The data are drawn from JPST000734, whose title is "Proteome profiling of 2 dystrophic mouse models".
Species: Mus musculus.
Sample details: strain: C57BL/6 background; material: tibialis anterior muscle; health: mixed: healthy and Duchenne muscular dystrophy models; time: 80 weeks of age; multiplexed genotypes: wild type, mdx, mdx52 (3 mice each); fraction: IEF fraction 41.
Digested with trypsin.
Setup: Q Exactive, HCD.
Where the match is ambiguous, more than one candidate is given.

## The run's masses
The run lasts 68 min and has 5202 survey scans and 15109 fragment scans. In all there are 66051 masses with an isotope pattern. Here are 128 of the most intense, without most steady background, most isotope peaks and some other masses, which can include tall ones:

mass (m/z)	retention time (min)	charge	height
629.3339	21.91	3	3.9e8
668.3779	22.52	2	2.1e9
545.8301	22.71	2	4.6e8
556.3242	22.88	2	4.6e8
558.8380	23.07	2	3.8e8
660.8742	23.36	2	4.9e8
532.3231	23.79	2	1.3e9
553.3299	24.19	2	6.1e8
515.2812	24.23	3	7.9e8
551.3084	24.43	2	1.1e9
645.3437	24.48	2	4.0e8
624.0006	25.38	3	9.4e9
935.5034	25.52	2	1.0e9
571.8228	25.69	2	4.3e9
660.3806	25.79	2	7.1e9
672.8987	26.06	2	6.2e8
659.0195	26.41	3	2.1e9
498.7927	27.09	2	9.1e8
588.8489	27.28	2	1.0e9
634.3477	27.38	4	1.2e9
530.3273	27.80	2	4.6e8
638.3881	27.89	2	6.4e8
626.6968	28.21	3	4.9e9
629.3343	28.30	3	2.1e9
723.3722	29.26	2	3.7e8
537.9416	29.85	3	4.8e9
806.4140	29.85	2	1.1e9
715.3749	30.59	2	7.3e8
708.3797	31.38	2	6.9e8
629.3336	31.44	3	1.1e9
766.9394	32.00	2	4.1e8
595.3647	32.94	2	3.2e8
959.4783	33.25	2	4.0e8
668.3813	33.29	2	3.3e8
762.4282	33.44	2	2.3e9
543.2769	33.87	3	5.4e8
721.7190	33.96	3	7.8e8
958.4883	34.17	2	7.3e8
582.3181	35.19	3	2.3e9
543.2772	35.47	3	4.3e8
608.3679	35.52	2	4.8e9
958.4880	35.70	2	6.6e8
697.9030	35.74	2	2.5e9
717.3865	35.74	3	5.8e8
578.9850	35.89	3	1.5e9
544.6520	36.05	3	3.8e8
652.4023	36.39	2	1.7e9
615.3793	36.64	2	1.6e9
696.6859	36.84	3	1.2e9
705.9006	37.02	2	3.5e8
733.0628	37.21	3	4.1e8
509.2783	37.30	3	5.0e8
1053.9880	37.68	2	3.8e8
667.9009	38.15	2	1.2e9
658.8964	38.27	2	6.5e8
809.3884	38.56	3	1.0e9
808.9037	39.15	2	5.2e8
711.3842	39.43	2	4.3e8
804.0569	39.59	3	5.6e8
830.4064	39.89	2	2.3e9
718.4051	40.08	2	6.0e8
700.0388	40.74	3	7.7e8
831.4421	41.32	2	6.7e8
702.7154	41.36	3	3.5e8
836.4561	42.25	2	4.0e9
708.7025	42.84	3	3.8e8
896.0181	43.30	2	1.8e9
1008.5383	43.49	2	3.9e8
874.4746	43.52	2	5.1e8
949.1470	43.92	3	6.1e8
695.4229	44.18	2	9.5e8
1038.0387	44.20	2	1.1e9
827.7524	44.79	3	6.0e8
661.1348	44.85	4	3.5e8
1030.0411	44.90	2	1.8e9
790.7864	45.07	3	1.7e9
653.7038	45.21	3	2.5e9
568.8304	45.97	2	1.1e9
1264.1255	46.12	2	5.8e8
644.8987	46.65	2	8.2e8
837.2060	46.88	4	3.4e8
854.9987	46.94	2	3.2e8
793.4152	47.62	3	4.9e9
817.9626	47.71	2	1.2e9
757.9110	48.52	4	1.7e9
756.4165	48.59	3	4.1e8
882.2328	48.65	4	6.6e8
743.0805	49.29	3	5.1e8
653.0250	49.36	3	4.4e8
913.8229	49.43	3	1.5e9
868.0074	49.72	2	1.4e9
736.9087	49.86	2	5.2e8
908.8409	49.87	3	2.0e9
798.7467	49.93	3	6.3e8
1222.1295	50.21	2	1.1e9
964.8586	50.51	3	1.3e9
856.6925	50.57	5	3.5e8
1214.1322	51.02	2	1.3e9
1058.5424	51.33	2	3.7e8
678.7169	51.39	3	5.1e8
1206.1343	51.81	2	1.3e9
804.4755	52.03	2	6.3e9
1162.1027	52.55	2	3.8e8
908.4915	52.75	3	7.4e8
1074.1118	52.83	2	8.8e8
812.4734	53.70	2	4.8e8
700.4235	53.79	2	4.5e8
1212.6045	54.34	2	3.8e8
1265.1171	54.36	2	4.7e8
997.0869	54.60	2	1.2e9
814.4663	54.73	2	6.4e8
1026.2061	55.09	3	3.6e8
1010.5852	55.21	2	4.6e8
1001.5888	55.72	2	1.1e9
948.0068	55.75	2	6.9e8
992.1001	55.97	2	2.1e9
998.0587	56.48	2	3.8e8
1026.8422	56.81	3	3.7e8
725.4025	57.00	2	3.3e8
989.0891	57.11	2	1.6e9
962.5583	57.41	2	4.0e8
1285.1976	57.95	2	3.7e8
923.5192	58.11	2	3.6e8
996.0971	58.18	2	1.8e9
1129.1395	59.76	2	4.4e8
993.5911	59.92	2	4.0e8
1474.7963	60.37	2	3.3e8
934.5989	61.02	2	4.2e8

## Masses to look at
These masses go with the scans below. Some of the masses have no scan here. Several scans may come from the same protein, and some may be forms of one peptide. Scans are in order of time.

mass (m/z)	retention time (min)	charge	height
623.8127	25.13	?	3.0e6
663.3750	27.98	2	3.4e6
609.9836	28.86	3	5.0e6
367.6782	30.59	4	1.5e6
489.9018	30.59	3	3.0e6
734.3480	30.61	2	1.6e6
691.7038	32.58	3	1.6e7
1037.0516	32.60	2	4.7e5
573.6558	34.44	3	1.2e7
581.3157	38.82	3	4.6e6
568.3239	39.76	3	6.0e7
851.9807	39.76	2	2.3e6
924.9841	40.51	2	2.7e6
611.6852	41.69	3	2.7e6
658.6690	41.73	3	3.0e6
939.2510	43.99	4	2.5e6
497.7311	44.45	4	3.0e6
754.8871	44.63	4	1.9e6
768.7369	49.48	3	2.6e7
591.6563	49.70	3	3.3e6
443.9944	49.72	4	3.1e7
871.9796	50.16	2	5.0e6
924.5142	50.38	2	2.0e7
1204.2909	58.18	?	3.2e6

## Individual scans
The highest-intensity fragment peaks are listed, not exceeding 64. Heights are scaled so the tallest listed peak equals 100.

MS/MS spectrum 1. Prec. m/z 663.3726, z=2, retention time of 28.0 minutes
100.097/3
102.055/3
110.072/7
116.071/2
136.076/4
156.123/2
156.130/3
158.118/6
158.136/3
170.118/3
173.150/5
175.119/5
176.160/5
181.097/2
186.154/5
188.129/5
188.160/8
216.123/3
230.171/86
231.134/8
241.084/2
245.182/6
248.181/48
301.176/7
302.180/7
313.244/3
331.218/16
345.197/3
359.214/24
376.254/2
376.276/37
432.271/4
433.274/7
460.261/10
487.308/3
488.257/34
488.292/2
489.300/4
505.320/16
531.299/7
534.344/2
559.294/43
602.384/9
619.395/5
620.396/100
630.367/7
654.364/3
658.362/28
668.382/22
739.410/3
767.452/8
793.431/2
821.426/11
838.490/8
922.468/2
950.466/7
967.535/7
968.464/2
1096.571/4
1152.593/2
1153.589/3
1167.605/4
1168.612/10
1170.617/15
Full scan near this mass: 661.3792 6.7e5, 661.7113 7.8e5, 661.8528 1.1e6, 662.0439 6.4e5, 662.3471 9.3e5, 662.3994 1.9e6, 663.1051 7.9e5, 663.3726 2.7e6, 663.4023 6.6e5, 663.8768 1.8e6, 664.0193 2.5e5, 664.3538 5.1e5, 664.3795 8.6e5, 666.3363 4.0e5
Interpretation: [TMT6plex]-EEAVYEK[TMT6plex]
Chance of being right: 99%
Labelled peaks: 376.276 = y1, 505.320 = y2, 668.382 = y3, 767.452 = y4, 838.490 = y5, 967.535 = y6, 359.214 = b1, 488.257 = b2, 559.294 = b3, 658.362 = b4, 821.426 = b5, 950.466 = b6, 487.308 = y2-H2O, 488.292 = y2-NH3, 331.218 = a1, 460.261 = a2, 531.299 = a3, 630.367 = a4, 793.431 = a5, 922.468 = a6, 654.364 = p-H2O^2+, 102.055 = Imm-E, 136.076 = Imm-Y, 230.171 = cleaved tag

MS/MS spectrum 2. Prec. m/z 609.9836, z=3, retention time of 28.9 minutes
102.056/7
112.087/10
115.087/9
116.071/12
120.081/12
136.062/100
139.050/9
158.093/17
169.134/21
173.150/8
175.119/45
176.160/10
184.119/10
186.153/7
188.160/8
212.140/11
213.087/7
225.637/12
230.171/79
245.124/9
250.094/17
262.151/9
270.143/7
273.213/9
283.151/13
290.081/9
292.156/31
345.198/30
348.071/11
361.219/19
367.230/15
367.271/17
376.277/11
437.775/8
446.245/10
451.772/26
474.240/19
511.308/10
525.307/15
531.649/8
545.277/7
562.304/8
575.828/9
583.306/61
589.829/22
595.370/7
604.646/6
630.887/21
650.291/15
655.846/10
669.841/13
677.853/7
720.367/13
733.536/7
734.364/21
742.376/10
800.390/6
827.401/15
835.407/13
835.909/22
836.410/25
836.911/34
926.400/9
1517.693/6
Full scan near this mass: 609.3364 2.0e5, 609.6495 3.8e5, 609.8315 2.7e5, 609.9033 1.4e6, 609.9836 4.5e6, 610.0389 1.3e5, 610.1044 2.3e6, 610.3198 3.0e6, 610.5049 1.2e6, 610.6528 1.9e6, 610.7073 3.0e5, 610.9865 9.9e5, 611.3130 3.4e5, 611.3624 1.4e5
Interpretation: [TMT6plex]-DEAK[TMT6plex]FEC[Carbamidomethyl]EVSR
Chance of being right: 99%
Labelled peaks: 175.119 = y1, 262.151 = y2, 361.219 = y3, 650.291 = y5, 926.400 = y7, 677.853 = y9^2+, 742.376 = y10^2+, 345.198 = b1, 474.240 = b2, 545.277 = b3, 451.772 = b4^2+, 525.307 = b5^2+, 589.829 = b6^2+, 669.841 = b7^2+, 734.364 = b8^2+, 158.093 = y1-NH3, 245.124 = y2-NH3, 446.245 = a2, 102.056 = Imm-E, 112.087 = Imm-R-NH3, 120.081 = Imm-F, 230.171 = cleaved tag

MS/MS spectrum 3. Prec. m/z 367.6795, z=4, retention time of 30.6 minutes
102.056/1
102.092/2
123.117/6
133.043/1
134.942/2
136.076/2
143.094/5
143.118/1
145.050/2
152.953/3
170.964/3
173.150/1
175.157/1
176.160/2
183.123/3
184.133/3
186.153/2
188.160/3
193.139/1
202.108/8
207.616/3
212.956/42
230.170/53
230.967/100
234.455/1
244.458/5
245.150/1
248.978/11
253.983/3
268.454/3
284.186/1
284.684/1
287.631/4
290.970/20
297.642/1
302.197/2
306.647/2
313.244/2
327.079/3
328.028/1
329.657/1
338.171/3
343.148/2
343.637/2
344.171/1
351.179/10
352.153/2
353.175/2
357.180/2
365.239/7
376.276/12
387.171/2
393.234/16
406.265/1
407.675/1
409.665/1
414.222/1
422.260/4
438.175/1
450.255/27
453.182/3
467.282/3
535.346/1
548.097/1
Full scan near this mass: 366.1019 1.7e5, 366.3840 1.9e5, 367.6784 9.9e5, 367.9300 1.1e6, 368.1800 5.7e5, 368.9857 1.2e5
Interpretation: [TMT6plex]-YGISDEC[Carbamidomethyl]K[TMT6plex] + a potassium ion in place of a proton (+37.956 Da) (site open)
Chance of being right: 90%
Labelled peaks: 376.276 = y1, 352.153 = y3^2+, 409.665 = y4^2+, 453.182 = y5^2+, 393.234 = b1, 450.255 = b2, 343.148 = y3-H2O^2+, 343.637 = y3-NH3^2+, 365.239 = a1, 422.260 = a2, 535.346 = a3, 133.043 = Imm-C(cam), 136.076 = Imm-Y, 230.170 = cleaved tag

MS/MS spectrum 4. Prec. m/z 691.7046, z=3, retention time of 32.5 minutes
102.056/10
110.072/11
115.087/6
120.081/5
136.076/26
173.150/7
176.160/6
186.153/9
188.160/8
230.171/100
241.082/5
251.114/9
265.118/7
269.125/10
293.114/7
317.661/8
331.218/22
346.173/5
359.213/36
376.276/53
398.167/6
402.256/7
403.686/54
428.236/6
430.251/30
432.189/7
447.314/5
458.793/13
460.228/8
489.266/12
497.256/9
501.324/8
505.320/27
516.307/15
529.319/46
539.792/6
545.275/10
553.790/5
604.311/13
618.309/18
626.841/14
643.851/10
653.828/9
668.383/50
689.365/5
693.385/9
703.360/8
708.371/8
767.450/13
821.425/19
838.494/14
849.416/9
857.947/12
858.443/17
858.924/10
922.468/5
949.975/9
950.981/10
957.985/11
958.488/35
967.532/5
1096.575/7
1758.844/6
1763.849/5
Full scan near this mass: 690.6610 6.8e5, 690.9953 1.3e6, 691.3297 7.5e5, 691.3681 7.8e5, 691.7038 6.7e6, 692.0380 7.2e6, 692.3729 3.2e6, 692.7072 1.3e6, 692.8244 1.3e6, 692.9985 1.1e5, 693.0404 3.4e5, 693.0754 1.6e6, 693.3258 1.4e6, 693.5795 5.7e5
Compared with scan 1, this peptide measures about 747.36 Da heavier. Recurring here: scan 1's b1, y1, y2, y3, y4, y5 and y6.
Interpretation: [TMT6plex]-EAVYEREEAVYEK[TMT6plex]
Chance of being right: 99%
Labelled peaks: 376.276 = y1, 505.320 = y2, 668.383 = y3, 767.450 = y4, 838.494 = y5, 967.532 = y6, 1096.575 = y7, 626.841 = y8^2+, 857.947 = y12^2+, 359.213 = b1, 430.251 = b2, 529.319 = b3, 821.425 = b5, 489.266 = b6^2+, 553.790 = b7^2+, 618.309 = b8^2+, 653.828 = b9^2+, 703.360 = b10^2+, 849.416 = b12^2+, 545.275 = b7-NH3^2+, 331.218 = a1, 402.256 = a2, 501.324 = a3, 265.118 = int YE-CO, 293.114 = int YE, 102.056 = Imm-E, 136.076 = Imm-Y, 230.171 = cleaved tag, 858.443 = y12^2+ 13C

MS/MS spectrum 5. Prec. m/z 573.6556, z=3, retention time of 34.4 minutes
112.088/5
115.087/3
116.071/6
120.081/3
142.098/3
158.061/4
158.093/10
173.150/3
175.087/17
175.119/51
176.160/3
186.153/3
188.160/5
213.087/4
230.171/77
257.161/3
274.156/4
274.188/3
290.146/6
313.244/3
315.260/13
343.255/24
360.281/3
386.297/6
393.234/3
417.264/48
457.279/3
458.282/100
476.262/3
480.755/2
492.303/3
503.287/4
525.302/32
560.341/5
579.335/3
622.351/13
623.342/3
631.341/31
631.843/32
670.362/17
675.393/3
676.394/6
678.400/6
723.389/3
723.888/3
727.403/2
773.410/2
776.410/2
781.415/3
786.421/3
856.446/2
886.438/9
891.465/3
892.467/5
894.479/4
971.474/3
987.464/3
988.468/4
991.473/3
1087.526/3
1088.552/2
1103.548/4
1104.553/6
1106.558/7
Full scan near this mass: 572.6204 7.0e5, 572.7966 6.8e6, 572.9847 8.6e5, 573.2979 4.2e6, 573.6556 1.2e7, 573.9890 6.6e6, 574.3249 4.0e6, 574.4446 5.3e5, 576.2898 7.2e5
Interpretation: [TMT6plex]-LDPDTDK[TMT6plex]W[Oxidation]VR
Chance of being right: 90%
Labelled peaks: 175.119 = y1, 274.188 = y2, 476.262 = y3, 417.264 = y4^2+, 525.302 = y6^2+, 631.341 = y8^2+, 343.255 = b1, 458.282 = b2, 670.362 = b4, 886.438 = b6, 622.351 = b7^2+, 723.389 = b8^2+, 158.093 = y1-NH3, 257.161 = y2-NH3, 315.260 = a1, 213.087 = int DP, 560.341 = int K[TMT6plex]W[Oxidation], 776.410 = int TDK[TMT6plex]W[Oxidation], 786.421 = int PDTDK[TMT6plex], 112.088 = Imm-R-NH3, 230.171 = cleaved tag, 631.843 = y8^2+ 13C, 723.888 = b8^2+ 13C

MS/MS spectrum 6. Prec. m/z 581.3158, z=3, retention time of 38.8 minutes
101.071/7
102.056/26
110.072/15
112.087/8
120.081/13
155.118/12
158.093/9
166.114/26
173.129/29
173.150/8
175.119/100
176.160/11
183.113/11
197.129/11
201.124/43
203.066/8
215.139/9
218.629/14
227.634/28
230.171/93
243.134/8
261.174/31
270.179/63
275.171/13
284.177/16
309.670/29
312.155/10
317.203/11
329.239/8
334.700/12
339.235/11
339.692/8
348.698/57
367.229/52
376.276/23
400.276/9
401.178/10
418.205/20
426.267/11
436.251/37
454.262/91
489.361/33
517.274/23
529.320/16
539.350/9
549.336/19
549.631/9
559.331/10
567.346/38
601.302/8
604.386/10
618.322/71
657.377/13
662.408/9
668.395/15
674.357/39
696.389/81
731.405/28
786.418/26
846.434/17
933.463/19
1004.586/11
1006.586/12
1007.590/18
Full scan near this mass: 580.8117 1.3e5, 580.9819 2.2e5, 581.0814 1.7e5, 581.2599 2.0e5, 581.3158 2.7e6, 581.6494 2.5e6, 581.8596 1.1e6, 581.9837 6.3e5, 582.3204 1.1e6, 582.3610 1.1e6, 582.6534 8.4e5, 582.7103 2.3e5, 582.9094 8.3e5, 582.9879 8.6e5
Interpretation: [TMT6plex]-HSLELSN[Deamidated]LTVQDR
Chance of being right: 99%
Labelled peaks: 175.119 = y1, 418.205 = y3, 517.274 = y4, 618.322 = y5, 731.405 = y6, 846.434 = y7, 933.463 = y8, 367.229 = b1, 454.262 = b2, 227.634 = b2^2+, 567.346 = b3, 284.177 = b3^2+, 696.389 = b4, 348.698 = b4^2+, 158.093 = y1-NH3, 401.178 = y3-NH3, 436.251 = b2-H2O, 218.629 = b2-H2O^2+, 549.336 = b3-H2O, 275.171 = b3-H2O^2+, 339.692 = b4-H2O^2+, 339.235 = a1, 426.267 = a2, 539.350 = a3, 668.395 = a4, 173.129 = int SL-CO, 183.113 = int SL-H2O, 197.129 = int LT-H2O, 201.124 = int SL, 203.066 = int SN[Deamidated], 215.139 = int LT, 243.134 = int LE, 101.071 = Imm-Q, 102.056 = Imm-E, 110.072 = Imm-H, 112.087 = Imm-R-NH3, 230.171 = cleaved tag

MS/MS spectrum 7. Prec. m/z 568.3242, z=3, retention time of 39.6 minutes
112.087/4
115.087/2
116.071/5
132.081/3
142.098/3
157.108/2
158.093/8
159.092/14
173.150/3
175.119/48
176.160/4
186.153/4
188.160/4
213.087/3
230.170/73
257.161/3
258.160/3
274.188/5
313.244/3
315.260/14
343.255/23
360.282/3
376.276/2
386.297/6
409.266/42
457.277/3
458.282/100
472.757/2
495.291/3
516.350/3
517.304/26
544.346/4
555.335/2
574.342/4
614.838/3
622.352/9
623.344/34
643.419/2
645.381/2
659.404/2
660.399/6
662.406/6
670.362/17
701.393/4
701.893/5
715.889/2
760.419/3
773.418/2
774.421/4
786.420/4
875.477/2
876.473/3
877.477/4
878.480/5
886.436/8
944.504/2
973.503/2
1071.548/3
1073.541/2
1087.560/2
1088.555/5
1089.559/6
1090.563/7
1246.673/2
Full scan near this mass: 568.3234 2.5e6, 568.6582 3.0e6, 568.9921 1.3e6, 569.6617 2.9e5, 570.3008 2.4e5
Against scan 5, this peptide measures about 15.99 Da lighter. Recurring here: scan 5's b1, b2, b4, b6, b7^2+, y1 and y2. Moved by the same mass, divided by the ion's charge: scan 5's y4^2+ to 409.266, y6^2+ to 517.304, y8^2+ to 623.344.
Interpretation: [TMT6plex]-LDPDTDK[TMT6plex]WVR
Chance of being right: 99%
Labelled peaks: 175.119 = y1, 274.188 = y2, 409.266 = y4^2+, 517.304 = y6^2+, 623.344 = y8^2+, 343.255 = b1, 458.282 = b2, 555.335 = b3, 670.362 = b4, 886.436 = b6, 622.352 = b7^2+, 157.108 = y1-H2O, 158.093 = y1-NH3, 257.161 = y2-NH3, 315.260 = a1, 213.087 = int DP, 516.350 = int K[TMT6plex]W-CO, 544.346 = int K[TMT6plex]W, 574.342 = int TDK[TMT6plex], 760.419 = int TDK[TMT6plex]W, 786.420 = int PDTDK[TMT6plex], 112.087 = Imm-R-NH3, 159.092 = Imm-W, 230.170 = cleaved tag

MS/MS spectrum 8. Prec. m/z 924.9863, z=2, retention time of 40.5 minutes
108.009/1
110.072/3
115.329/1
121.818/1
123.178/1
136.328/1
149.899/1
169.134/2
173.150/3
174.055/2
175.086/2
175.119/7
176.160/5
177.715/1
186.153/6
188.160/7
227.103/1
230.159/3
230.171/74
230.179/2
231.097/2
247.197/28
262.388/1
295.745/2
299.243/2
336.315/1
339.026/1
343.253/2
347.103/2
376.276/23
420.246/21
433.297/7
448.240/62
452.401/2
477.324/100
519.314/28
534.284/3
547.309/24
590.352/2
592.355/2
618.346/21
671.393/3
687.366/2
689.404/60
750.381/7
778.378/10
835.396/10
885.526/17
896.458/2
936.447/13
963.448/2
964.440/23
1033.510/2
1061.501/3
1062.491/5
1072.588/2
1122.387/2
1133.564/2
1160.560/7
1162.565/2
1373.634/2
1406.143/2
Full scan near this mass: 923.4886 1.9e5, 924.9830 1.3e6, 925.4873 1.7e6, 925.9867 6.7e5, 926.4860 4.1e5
Interpretation: [TMT6plex]-W[Dioxidation]VAC[Carbamidomethyl]GEPVPDTK[TMT6plex]
Chance of being right: 90%
Labelled peaks: 376.276 = y1, 477.324 = y2, 592.355 = y3, 689.404 = y4, 885.526 = y6, 448.240 = b1, 547.309 = b2, 618.346 = b3, 778.378 = b4, 835.396 = b5, 964.440 = b6, 1061.501 = b7, 1160.560 = b8, 671.393 = y4-H2O, 420.246 = a1, 519.314 = a2, 590.352 = a3, 750.381 = a4, 936.447 = a6, 227.103 = int EP, 347.103 = int C[Carbamidomethyl]GE, 230.171 = cleaved tag

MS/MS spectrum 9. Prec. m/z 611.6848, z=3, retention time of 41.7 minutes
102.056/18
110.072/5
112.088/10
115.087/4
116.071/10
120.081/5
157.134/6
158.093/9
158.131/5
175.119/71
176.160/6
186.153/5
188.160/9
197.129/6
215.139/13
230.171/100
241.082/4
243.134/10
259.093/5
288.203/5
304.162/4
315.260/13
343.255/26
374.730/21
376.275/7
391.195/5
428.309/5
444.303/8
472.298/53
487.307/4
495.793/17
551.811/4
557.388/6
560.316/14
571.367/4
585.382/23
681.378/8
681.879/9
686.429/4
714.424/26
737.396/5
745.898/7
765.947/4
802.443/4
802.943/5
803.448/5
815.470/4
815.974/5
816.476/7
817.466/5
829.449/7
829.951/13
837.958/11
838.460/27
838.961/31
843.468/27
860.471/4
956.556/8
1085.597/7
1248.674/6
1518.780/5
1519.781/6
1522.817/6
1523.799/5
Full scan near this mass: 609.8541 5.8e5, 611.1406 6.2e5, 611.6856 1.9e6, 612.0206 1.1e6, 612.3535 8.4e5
Interpretation: [TMT6plex]-LEIEELEK[TMT6plex]SER
Chance of being right: 99%
Labelled peaks: 175.119 = y1, 304.162 = y2, 391.195 = y3, 374.730 = y4^2+, 495.793 = y6^2+, 560.316 = y7^2+, 1248.674 = y8, 681.378 = y9^2+, 745.898 = y10^2+, 343.255 = b1, 472.298 = b2, 585.382 = b3, 714.424 = b4, 843.468 = b5, 956.556 = b6, 1085.597 = b7, 158.093 = y1-NH3, 860.471 = y5-NH3, 315.260 = a1, 444.303 = a2, 557.388 = a3, 686.429 = a4, 815.470 = a5, 215.139 = int EI-CO, 241.082 = int EE-H2O, 243.134 = int EI, 259.093 = int EE, 487.307 = int EK[TMT6plex], 102.056 = Imm-E, 112.088 = Imm-R-NH3, 230.171 = cleaved tag, 681.879 = y9^2+ 13C

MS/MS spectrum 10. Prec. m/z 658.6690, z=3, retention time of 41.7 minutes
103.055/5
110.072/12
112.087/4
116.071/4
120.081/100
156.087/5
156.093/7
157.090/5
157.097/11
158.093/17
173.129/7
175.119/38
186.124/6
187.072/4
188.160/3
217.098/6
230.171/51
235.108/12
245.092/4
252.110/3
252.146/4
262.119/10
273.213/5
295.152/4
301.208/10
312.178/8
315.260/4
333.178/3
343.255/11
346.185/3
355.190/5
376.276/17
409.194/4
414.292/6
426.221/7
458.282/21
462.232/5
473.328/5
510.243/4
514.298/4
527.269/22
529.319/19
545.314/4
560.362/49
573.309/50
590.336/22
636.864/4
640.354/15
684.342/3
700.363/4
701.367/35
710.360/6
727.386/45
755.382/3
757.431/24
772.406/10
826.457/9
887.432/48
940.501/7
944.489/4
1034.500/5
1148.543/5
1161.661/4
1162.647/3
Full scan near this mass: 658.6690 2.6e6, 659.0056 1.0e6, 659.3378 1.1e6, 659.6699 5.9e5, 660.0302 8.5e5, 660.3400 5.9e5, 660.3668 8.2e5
Interpretation: [TMT6plex]-LDDQAN[Deamidated]FNVSLTNHR
Chance of being right: 99%
Labelled peaks: 175.119 = y1, 312.178 = y2, 426.221 = y3, 527.269 = y4, 640.354 = y5, 727.386 = y6, 826.457 = y7, 940.501 = y8, 343.255 = b1, 458.282 = b2, 573.309 = b3, 701.367 = b4, 772.406 = b5, 887.432 = b6, 1034.500 = b7, 1148.543 = b8, 158.093 = y1-NH3, 295.152 = y2-NH3, 409.194 = y3-NH3, 510.243 = y4-NH3, 710.360 = y6-NH3, 355.190 = y6-H2O^2+, 684.342 = b4-NH3, 755.382 = b5-NH3, 315.260 = a1, 545.314 = a3, 187.072 = int AN[Deamidated], 252.110 = int NH, 262.119 = int FN, 110.072 = Imm-H, 112.087 = Imm-R-NH3, 120.081 = Imm-F, 230.171 = cleaved tag

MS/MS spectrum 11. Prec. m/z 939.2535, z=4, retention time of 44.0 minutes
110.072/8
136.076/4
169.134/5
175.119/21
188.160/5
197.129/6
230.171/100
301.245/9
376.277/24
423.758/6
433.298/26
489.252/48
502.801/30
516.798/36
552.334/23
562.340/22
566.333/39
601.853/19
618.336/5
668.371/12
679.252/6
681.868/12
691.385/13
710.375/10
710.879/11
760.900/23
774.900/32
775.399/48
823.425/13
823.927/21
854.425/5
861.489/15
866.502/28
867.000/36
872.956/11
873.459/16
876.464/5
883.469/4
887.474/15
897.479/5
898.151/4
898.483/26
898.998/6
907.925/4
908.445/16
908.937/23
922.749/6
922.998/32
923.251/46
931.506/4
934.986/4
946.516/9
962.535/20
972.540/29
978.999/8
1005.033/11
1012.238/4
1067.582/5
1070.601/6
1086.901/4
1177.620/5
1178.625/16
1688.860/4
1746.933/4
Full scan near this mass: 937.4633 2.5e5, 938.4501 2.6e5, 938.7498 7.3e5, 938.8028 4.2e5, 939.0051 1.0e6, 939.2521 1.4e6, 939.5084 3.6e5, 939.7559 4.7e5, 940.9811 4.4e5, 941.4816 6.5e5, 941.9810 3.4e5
Interpretation: [TMT6plex]-GSDK[TMT6plex]WVAC[Carbamidomethyl]GEPVPDTK[TMT6plex]M[Oxidation]EVTGLEEGK[TMT6plex] at M+2
Chance of being right: 98%
Labelled peaks: 376.277 = y1, 433.298 = y2, 562.340 = y3, 691.385 = y4, 861.489 = y6, 962.535 = y7, 489.252 = b3, 423.758 = b4^2+, 516.798 = b5^2+, 566.333 = b6^2+, 601.853 = b7^2+, 681.868 = b8^2+, 710.375 = b9^2+, 774.900 = b10^2+, 823.425 = b11^2+, 872.956 = b12^2+, 978.999 = b14^2+, 1688.860 = b25^2+, 922.749 = p-CH4SO^4+, 230.171 = cleaved tag, 710.879 = b9^2+ 13C, 775.399 = b10^2+ 13C, 823.927 = b11^2+ 13C, 873.459 = b12^2+ 13C, 922.998 = p-CH4SO^4+ 13C, 923.251 = p-CH4SO^4+ 13C2

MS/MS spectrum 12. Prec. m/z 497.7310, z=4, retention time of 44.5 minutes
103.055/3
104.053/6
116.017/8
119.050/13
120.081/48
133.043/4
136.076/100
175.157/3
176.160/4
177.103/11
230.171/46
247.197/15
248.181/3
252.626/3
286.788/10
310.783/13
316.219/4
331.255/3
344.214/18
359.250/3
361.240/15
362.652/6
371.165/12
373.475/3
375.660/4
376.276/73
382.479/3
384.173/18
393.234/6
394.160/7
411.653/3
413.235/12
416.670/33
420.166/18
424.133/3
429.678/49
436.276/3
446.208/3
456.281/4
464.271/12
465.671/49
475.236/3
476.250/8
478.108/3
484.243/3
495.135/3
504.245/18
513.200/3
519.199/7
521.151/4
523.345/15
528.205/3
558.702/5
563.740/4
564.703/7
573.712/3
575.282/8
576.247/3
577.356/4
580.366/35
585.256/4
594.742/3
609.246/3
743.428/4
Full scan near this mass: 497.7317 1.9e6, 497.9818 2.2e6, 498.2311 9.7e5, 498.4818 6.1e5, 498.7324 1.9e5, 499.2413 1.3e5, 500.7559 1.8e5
Interpretation: [TMT6plex]-NC[Carbamidomethyl]AMADESVYGFK[TMT6plex] and a calcium ion in place of two protons (+37.947 Da), position not fixed by the fragments
Chance of being right: 90%
Labelled peaks: 376.276 = y1, 523.345 = y2, 580.366 = y3, 743.428 = y4, 344.214 = b1, 504.245 = b2, 575.282 = b3, 359.250 = y1-NH3, 413.235 = y5-NH3^2+, 316.219 = a1, 476.250 = a2, 104.053 = Imm-M, 120.081 = Imm-F, 133.043 = Imm-C(cam), 136.076 = Imm-Y, 230.171 = cleaved tag

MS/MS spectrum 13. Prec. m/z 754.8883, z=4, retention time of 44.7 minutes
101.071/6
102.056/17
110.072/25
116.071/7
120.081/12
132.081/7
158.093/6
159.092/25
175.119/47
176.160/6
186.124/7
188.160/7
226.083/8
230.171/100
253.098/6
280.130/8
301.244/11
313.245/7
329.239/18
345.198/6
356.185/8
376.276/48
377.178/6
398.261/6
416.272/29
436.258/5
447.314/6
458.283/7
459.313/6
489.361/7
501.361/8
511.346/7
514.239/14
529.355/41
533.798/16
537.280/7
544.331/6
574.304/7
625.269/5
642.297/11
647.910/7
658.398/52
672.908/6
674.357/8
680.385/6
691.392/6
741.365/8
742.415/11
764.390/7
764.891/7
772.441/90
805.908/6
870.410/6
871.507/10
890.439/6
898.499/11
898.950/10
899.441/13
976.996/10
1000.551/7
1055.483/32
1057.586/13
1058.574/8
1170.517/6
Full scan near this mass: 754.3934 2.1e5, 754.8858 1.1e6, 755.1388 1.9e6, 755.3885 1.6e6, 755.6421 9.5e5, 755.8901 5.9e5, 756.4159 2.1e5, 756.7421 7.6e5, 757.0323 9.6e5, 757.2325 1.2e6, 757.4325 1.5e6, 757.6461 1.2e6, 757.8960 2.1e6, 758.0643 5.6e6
Interpretation: [TMT6plex]-VSLENVEGVWM[Oxidation]K[TMT6plex]DGQEVQHSDR
Chance of being right: 98%
Labelled peaks: 175.119 = y1, 377.178 = y3, 514.239 = y4, 642.297 = y5, 741.365 = y6, 870.410 = y7, 1055.483 = y9, 1170.517 = y10, 764.390 = y11^2+, 329.239 = b1, 416.272 = b2, 529.355 = b3, 658.398 = b4, 772.441 = b5, 871.507 = b6, 1000.551 = b7, 158.093 = y1-NH3, 625.269 = y5-NH3, 398.261 = b2-H2O, 511.346 = b3-H2O, 301.244 = a1, 501.361 = a3, 101.071 = Imm-Q, 102.056 = Imm-E, 110.072 = Imm-H, 159.092 = Imm-W, 230.171 = cleaved tag, 764.891 = y11^2+ 13C

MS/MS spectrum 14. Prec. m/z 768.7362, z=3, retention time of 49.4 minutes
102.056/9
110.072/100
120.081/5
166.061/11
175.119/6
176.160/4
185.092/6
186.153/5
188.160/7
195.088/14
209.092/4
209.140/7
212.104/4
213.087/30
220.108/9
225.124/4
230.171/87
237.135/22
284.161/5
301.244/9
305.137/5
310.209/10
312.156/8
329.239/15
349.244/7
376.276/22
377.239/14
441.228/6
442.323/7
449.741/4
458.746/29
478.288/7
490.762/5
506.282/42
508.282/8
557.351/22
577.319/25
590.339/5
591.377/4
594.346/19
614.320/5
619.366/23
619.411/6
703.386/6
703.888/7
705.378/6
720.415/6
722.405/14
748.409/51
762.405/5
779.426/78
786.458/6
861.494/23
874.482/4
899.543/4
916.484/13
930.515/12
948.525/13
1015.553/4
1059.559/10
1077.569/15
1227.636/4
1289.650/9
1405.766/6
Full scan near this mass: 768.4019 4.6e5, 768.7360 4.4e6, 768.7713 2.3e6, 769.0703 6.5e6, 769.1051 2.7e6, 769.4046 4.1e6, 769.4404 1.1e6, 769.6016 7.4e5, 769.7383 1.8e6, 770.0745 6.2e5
Interpretation: [TMT6plex]-FEIELSEPDVHGQW[Dioxidation]K[TMT6plex]
Chance of being right: 90%
Labelled peaks: 376.276 = y1, 594.346 = y2, 722.405 = y3, 779.426 = y4, 916.484 = y5, 458.746 = y5^2+, 1015.553 = y6, 508.282 = y6^2+, 1227.636 = y8, 614.320 = y8^2+, 377.239 = b1, 506.282 = b2, 619.366 = b3, 748.409 = b4, 861.494 = b5, 948.525 = b6, 1077.569 = b7, 1289.650 = b9, 577.319 = y2-NH3, 705.378 = y3-NH3, 762.405 = y4-NH3, 930.515 = b6-H2O, 1059.559 = b7-H2O, 349.244 = a1, 478.288 = a2, 591.377 = a3, 720.415 = a4, 185.092 = int PD-CO, 195.088 = int HG, 209.140 = int VH-CO, 213.087 = int PD, 237.135 = int VH, 312.156 = int PDV, 102.056 = Imm-E, 110.072 = Imm-H, 120.081 = Imm-F, 230.171 = cleaved tag

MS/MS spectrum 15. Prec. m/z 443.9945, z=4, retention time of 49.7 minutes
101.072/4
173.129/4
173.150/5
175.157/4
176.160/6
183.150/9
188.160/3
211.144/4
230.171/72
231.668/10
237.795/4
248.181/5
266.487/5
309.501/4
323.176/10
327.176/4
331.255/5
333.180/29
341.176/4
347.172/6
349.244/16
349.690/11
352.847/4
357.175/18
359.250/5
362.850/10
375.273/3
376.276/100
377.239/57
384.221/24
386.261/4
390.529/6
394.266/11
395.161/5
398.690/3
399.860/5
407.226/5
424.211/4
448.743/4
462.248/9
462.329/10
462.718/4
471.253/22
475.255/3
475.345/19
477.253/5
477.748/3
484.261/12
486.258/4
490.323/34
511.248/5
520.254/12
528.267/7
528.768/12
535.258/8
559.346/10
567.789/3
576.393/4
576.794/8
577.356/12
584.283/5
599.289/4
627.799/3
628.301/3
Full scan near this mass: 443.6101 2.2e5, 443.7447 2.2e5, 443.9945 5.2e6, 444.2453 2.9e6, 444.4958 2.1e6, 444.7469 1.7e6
Interpretation: [TMT6plex]-FISPLEDQTVK[TMT6plex] with a calcium ion in place of two protons (+37.947 Da) (unlocalised)
Chance of being right: 90%
Labelled peaks: 376.276 = y1, 475.345 = y2, 576.393 = y3, 377.239 = b1, 490.323 = b2, 577.356 = b3, 359.250 = y1-NH3, 559.346 = b3-H2O, 349.244 = a1, 462.329 = a2, 101.072 = Imm-Q, 230.171 = cleaved tag

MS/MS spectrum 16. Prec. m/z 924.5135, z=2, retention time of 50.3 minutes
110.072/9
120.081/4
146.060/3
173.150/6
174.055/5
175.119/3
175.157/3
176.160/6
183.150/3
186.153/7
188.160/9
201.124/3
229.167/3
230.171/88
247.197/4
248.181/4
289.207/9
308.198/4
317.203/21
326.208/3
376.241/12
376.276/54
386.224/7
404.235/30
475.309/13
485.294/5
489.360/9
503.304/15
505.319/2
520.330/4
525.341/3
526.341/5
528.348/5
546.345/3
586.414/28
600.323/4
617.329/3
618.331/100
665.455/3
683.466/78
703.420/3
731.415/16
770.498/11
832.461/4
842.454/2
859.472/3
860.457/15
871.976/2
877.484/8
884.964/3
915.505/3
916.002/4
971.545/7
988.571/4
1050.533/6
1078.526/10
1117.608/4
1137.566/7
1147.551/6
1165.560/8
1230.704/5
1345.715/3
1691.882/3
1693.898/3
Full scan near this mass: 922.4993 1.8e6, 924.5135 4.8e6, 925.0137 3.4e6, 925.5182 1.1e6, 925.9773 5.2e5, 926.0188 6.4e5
Interpretation: [TMT6plex]-SSVDLEW[Dioxidation]SPPLK[TMT6plex]
Chance of being right: 90%
Labelled peaks: 376.276 = y1, 489.360 = y2, 586.414 = y3, 683.466 = y4, 770.498 = y5, 988.571 = y6, 1117.608 = y7, 1230.704 = y8, 1345.715 = y9, 317.203 = b1, 404.235 = b2, 503.304 = b3, 618.331 = b4, 731.415 = b5, 860.457 = b6, 1078.526 = b7, 1165.560 = b8, 665.455 = y4-H2O, 971.545 = y6-NH3, 386.224 = b2-H2O, 485.294 = b3-H2O, 600.323 = b4-H2O, 842.454 = b6-H2O, 1147.551 = b8-H2O, 289.207 = a1, 376.241 = a2, 475.309 = a3, 703.420 = a5, 832.461 = a6, 1050.533 = a7, 1137.566 = a8, 915.505 = p-H2O^2+, 916.002 = p-NH3^2+, 308.198 = int PPL, 230.171 = cleaved tag

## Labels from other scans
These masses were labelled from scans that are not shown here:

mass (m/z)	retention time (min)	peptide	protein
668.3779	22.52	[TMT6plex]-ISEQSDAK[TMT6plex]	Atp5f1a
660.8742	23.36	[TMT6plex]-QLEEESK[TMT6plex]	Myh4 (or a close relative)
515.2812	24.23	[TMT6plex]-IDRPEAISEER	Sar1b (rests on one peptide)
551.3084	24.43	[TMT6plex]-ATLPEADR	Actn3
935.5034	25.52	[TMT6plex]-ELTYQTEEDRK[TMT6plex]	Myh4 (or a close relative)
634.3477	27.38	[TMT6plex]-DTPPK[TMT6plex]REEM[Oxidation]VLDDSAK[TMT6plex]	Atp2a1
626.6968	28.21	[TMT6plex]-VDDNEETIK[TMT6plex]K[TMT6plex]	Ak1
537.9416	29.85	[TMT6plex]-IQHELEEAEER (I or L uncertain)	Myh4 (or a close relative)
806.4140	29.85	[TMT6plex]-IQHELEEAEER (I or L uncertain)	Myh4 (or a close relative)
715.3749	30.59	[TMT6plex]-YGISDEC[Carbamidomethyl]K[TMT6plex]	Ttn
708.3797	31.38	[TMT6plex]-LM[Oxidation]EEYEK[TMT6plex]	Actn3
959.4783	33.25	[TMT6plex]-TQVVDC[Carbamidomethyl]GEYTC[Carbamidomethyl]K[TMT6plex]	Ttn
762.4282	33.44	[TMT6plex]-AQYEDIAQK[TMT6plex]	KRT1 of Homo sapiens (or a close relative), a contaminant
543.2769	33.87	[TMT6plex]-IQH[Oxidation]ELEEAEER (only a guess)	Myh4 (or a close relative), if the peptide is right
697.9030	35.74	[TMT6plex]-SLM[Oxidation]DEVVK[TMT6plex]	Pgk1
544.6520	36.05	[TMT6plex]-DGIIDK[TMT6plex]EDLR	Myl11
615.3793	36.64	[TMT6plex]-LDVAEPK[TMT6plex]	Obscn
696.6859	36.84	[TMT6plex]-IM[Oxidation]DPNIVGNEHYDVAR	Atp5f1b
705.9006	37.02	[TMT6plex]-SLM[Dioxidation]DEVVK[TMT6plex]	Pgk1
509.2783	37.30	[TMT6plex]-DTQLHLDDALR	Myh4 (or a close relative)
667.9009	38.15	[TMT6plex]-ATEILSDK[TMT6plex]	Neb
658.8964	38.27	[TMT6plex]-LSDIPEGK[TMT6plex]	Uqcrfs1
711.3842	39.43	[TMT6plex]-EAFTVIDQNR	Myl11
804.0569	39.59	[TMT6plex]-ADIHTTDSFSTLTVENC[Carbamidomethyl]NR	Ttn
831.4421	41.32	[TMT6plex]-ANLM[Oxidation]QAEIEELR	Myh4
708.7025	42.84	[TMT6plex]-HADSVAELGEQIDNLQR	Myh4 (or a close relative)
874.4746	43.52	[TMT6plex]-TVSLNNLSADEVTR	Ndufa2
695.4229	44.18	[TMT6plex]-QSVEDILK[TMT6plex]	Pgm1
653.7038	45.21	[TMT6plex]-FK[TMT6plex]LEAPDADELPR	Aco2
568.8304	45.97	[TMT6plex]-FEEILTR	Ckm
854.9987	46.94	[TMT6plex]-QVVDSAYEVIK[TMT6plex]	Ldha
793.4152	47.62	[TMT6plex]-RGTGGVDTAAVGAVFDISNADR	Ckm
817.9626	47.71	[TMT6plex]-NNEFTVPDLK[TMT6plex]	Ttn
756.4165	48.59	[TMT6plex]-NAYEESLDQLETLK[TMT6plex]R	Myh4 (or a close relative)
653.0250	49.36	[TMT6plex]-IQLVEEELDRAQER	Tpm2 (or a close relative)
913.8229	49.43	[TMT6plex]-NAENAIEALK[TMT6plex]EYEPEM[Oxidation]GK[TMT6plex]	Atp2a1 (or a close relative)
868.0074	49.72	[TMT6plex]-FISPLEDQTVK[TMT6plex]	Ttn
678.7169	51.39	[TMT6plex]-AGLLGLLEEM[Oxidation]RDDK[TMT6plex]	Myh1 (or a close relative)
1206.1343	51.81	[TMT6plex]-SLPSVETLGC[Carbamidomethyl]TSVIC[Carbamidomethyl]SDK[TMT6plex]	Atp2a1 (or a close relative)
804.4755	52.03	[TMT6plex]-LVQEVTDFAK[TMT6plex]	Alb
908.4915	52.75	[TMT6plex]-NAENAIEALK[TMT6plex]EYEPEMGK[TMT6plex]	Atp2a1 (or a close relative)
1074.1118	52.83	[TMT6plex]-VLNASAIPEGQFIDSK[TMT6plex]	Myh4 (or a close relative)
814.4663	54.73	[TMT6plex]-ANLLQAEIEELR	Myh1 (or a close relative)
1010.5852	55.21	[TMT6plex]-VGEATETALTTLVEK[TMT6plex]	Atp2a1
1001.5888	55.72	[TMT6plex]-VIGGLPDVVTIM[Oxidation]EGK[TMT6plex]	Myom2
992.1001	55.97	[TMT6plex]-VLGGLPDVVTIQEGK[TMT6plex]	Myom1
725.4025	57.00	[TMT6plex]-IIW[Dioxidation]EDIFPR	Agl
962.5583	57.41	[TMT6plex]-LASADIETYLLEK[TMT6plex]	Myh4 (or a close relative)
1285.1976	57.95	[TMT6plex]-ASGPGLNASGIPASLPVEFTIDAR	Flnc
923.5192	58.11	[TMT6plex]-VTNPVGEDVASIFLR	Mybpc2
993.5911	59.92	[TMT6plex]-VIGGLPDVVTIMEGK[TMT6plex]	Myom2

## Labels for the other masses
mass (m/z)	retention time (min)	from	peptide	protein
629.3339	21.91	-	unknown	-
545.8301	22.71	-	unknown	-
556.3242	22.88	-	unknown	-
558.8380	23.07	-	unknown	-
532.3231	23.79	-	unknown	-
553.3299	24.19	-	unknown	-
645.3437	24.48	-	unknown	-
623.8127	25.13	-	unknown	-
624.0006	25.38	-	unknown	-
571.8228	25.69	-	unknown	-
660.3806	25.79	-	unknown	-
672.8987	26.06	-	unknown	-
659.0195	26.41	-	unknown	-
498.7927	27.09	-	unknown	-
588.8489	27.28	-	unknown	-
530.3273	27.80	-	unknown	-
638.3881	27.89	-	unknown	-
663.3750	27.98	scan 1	[TMT6plex]-EEAVYEK[TMT6plex]	Ttn
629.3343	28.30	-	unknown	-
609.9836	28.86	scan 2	[TMT6plex]-DEAK[TMT6plex]FEC[Carbamidomethyl]EVSR	Ttn
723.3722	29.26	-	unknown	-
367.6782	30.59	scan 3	[TMT6plex]-YGISDEC[Carbamidomethyl]K[TMT6plex] with a potassium ion in place of a proton (+37.956 Da) (unlocalised)	Ttn
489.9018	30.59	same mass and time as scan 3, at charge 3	[TMT6plex]-YGISDEC[Carbamidomethyl]K[TMT6plex] plus a potassium ion in place of a proton (+37.956 Da), site not determined	Ttn
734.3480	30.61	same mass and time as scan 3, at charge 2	[TMT6plex]-YGISDEC[Carbamidomethyl]K[TMT6plex] + a potassium ion in place of a proton (+37.956 Da) (site open)	Ttn
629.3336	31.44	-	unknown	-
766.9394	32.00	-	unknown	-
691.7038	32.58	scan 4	[TMT6plex]-EAVYEREEAVYEK[TMT6plex]	Ttn
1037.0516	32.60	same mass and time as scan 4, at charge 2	[TMT6plex]-EAVYEREEAVYEK[TMT6plex]	Ttn
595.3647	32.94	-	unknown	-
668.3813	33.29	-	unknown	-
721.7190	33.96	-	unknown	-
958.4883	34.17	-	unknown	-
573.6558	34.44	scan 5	[TMT6plex]-LDPDTDK[TMT6plex]W[Oxidation]VR	Ttn
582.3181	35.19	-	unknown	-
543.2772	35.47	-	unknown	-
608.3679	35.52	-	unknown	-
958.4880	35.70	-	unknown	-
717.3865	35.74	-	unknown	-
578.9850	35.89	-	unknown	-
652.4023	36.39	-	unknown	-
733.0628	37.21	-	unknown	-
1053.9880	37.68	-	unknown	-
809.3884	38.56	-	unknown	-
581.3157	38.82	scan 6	[TMT6plex]-HSLELSN[Deamidated]LTVQDR	Ttn
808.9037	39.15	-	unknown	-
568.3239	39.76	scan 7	[TMT6plex]-LDPDTDK[TMT6plex]WVR	Ttn
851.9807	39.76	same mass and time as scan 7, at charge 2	[TMT6plex]-LDPDTDK[TMT6plex]WVR	Ttn
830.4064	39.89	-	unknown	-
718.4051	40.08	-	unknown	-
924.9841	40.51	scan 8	[TMT6plex]-W[Dioxidation]VAC[Carbamidomethyl]GEPVPDTK[TMT6plex]	Ttn
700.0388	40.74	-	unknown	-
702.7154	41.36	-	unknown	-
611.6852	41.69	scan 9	[TMT6plex]-LEIEELEK[TMT6plex]SER	Ttn
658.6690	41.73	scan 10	[TMT6plex]-LDDQAN[Deamidated]FNVSLTNHR	Ttn
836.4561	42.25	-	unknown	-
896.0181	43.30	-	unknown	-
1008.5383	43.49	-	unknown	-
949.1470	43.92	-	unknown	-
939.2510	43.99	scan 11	[TMT6plex]-GSDK[TMT6plex]WVAC[Carbamidomethyl]GEPVPDTK[TMT6plex]M[Oxidation]EVTGLEEGK[TMT6plex] at M+2	Ttn
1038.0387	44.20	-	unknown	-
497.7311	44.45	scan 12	[TMT6plex]-NC[Carbamidomethyl]AMADESVYGFK[TMT6plex], carrying a calcium ion in place of two protons (+37.947 Da) at an undetermined site	Ttn
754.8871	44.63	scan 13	[TMT6plex]-VSLENVEGVWM[Oxidation]K[TMT6plex]DGQEVQHSDR	Ttn
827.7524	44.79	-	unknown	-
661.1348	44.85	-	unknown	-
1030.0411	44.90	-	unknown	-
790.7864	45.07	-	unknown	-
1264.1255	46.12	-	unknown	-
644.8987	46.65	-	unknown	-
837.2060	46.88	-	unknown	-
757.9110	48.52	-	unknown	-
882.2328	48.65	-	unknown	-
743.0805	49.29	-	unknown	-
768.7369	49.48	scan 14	[TMT6plex]-FEIELSEPDVHGQW[Dioxidation]K[TMT6plex]	Ttn
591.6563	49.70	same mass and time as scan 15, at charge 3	[TMT6plex]-FISPLEDQTVK[TMT6plex] with a calcium ion in place of two protons (+37.947 Da); the site is not settled	Ttn
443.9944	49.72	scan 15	[TMT6plex]-FISPLEDQTVK[TMT6plex] with a calcium ion in place of two protons (+37.947 Da) (unlocalised)	Ttn
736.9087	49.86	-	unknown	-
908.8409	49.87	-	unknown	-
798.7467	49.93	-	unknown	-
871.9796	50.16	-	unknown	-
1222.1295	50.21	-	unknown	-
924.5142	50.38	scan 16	[TMT6plex]-SSVDLEW[Dioxidation]SPPLK[TMT6plex]	Ttn
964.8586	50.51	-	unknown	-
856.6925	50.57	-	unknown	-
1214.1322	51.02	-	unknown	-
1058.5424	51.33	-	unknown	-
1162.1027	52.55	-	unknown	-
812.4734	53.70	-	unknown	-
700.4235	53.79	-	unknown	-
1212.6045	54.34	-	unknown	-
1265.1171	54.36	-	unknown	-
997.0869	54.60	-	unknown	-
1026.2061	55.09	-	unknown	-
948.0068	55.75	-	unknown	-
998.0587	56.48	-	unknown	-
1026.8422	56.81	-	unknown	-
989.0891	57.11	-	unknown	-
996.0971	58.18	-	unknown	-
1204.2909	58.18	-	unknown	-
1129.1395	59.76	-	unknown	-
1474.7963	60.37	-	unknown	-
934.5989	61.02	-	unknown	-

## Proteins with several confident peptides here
- Scans 1, 2, 3, 4, 5, 6, 7, 8, 9, 10, 11, 12, 13, 14, 15 and 16: 15 peptides of Titin (Ttn, A2ASS6). These scans cover residues 2385-2406, 2774-2786, 4494-4506, 9512-9522, 9941-9953, 13365-13375, 13559-13573, 13644-13654, 14492-14506, 15419-15444, 15711-15720, 17368-17375 and 18224-18235 of its 35213 residues.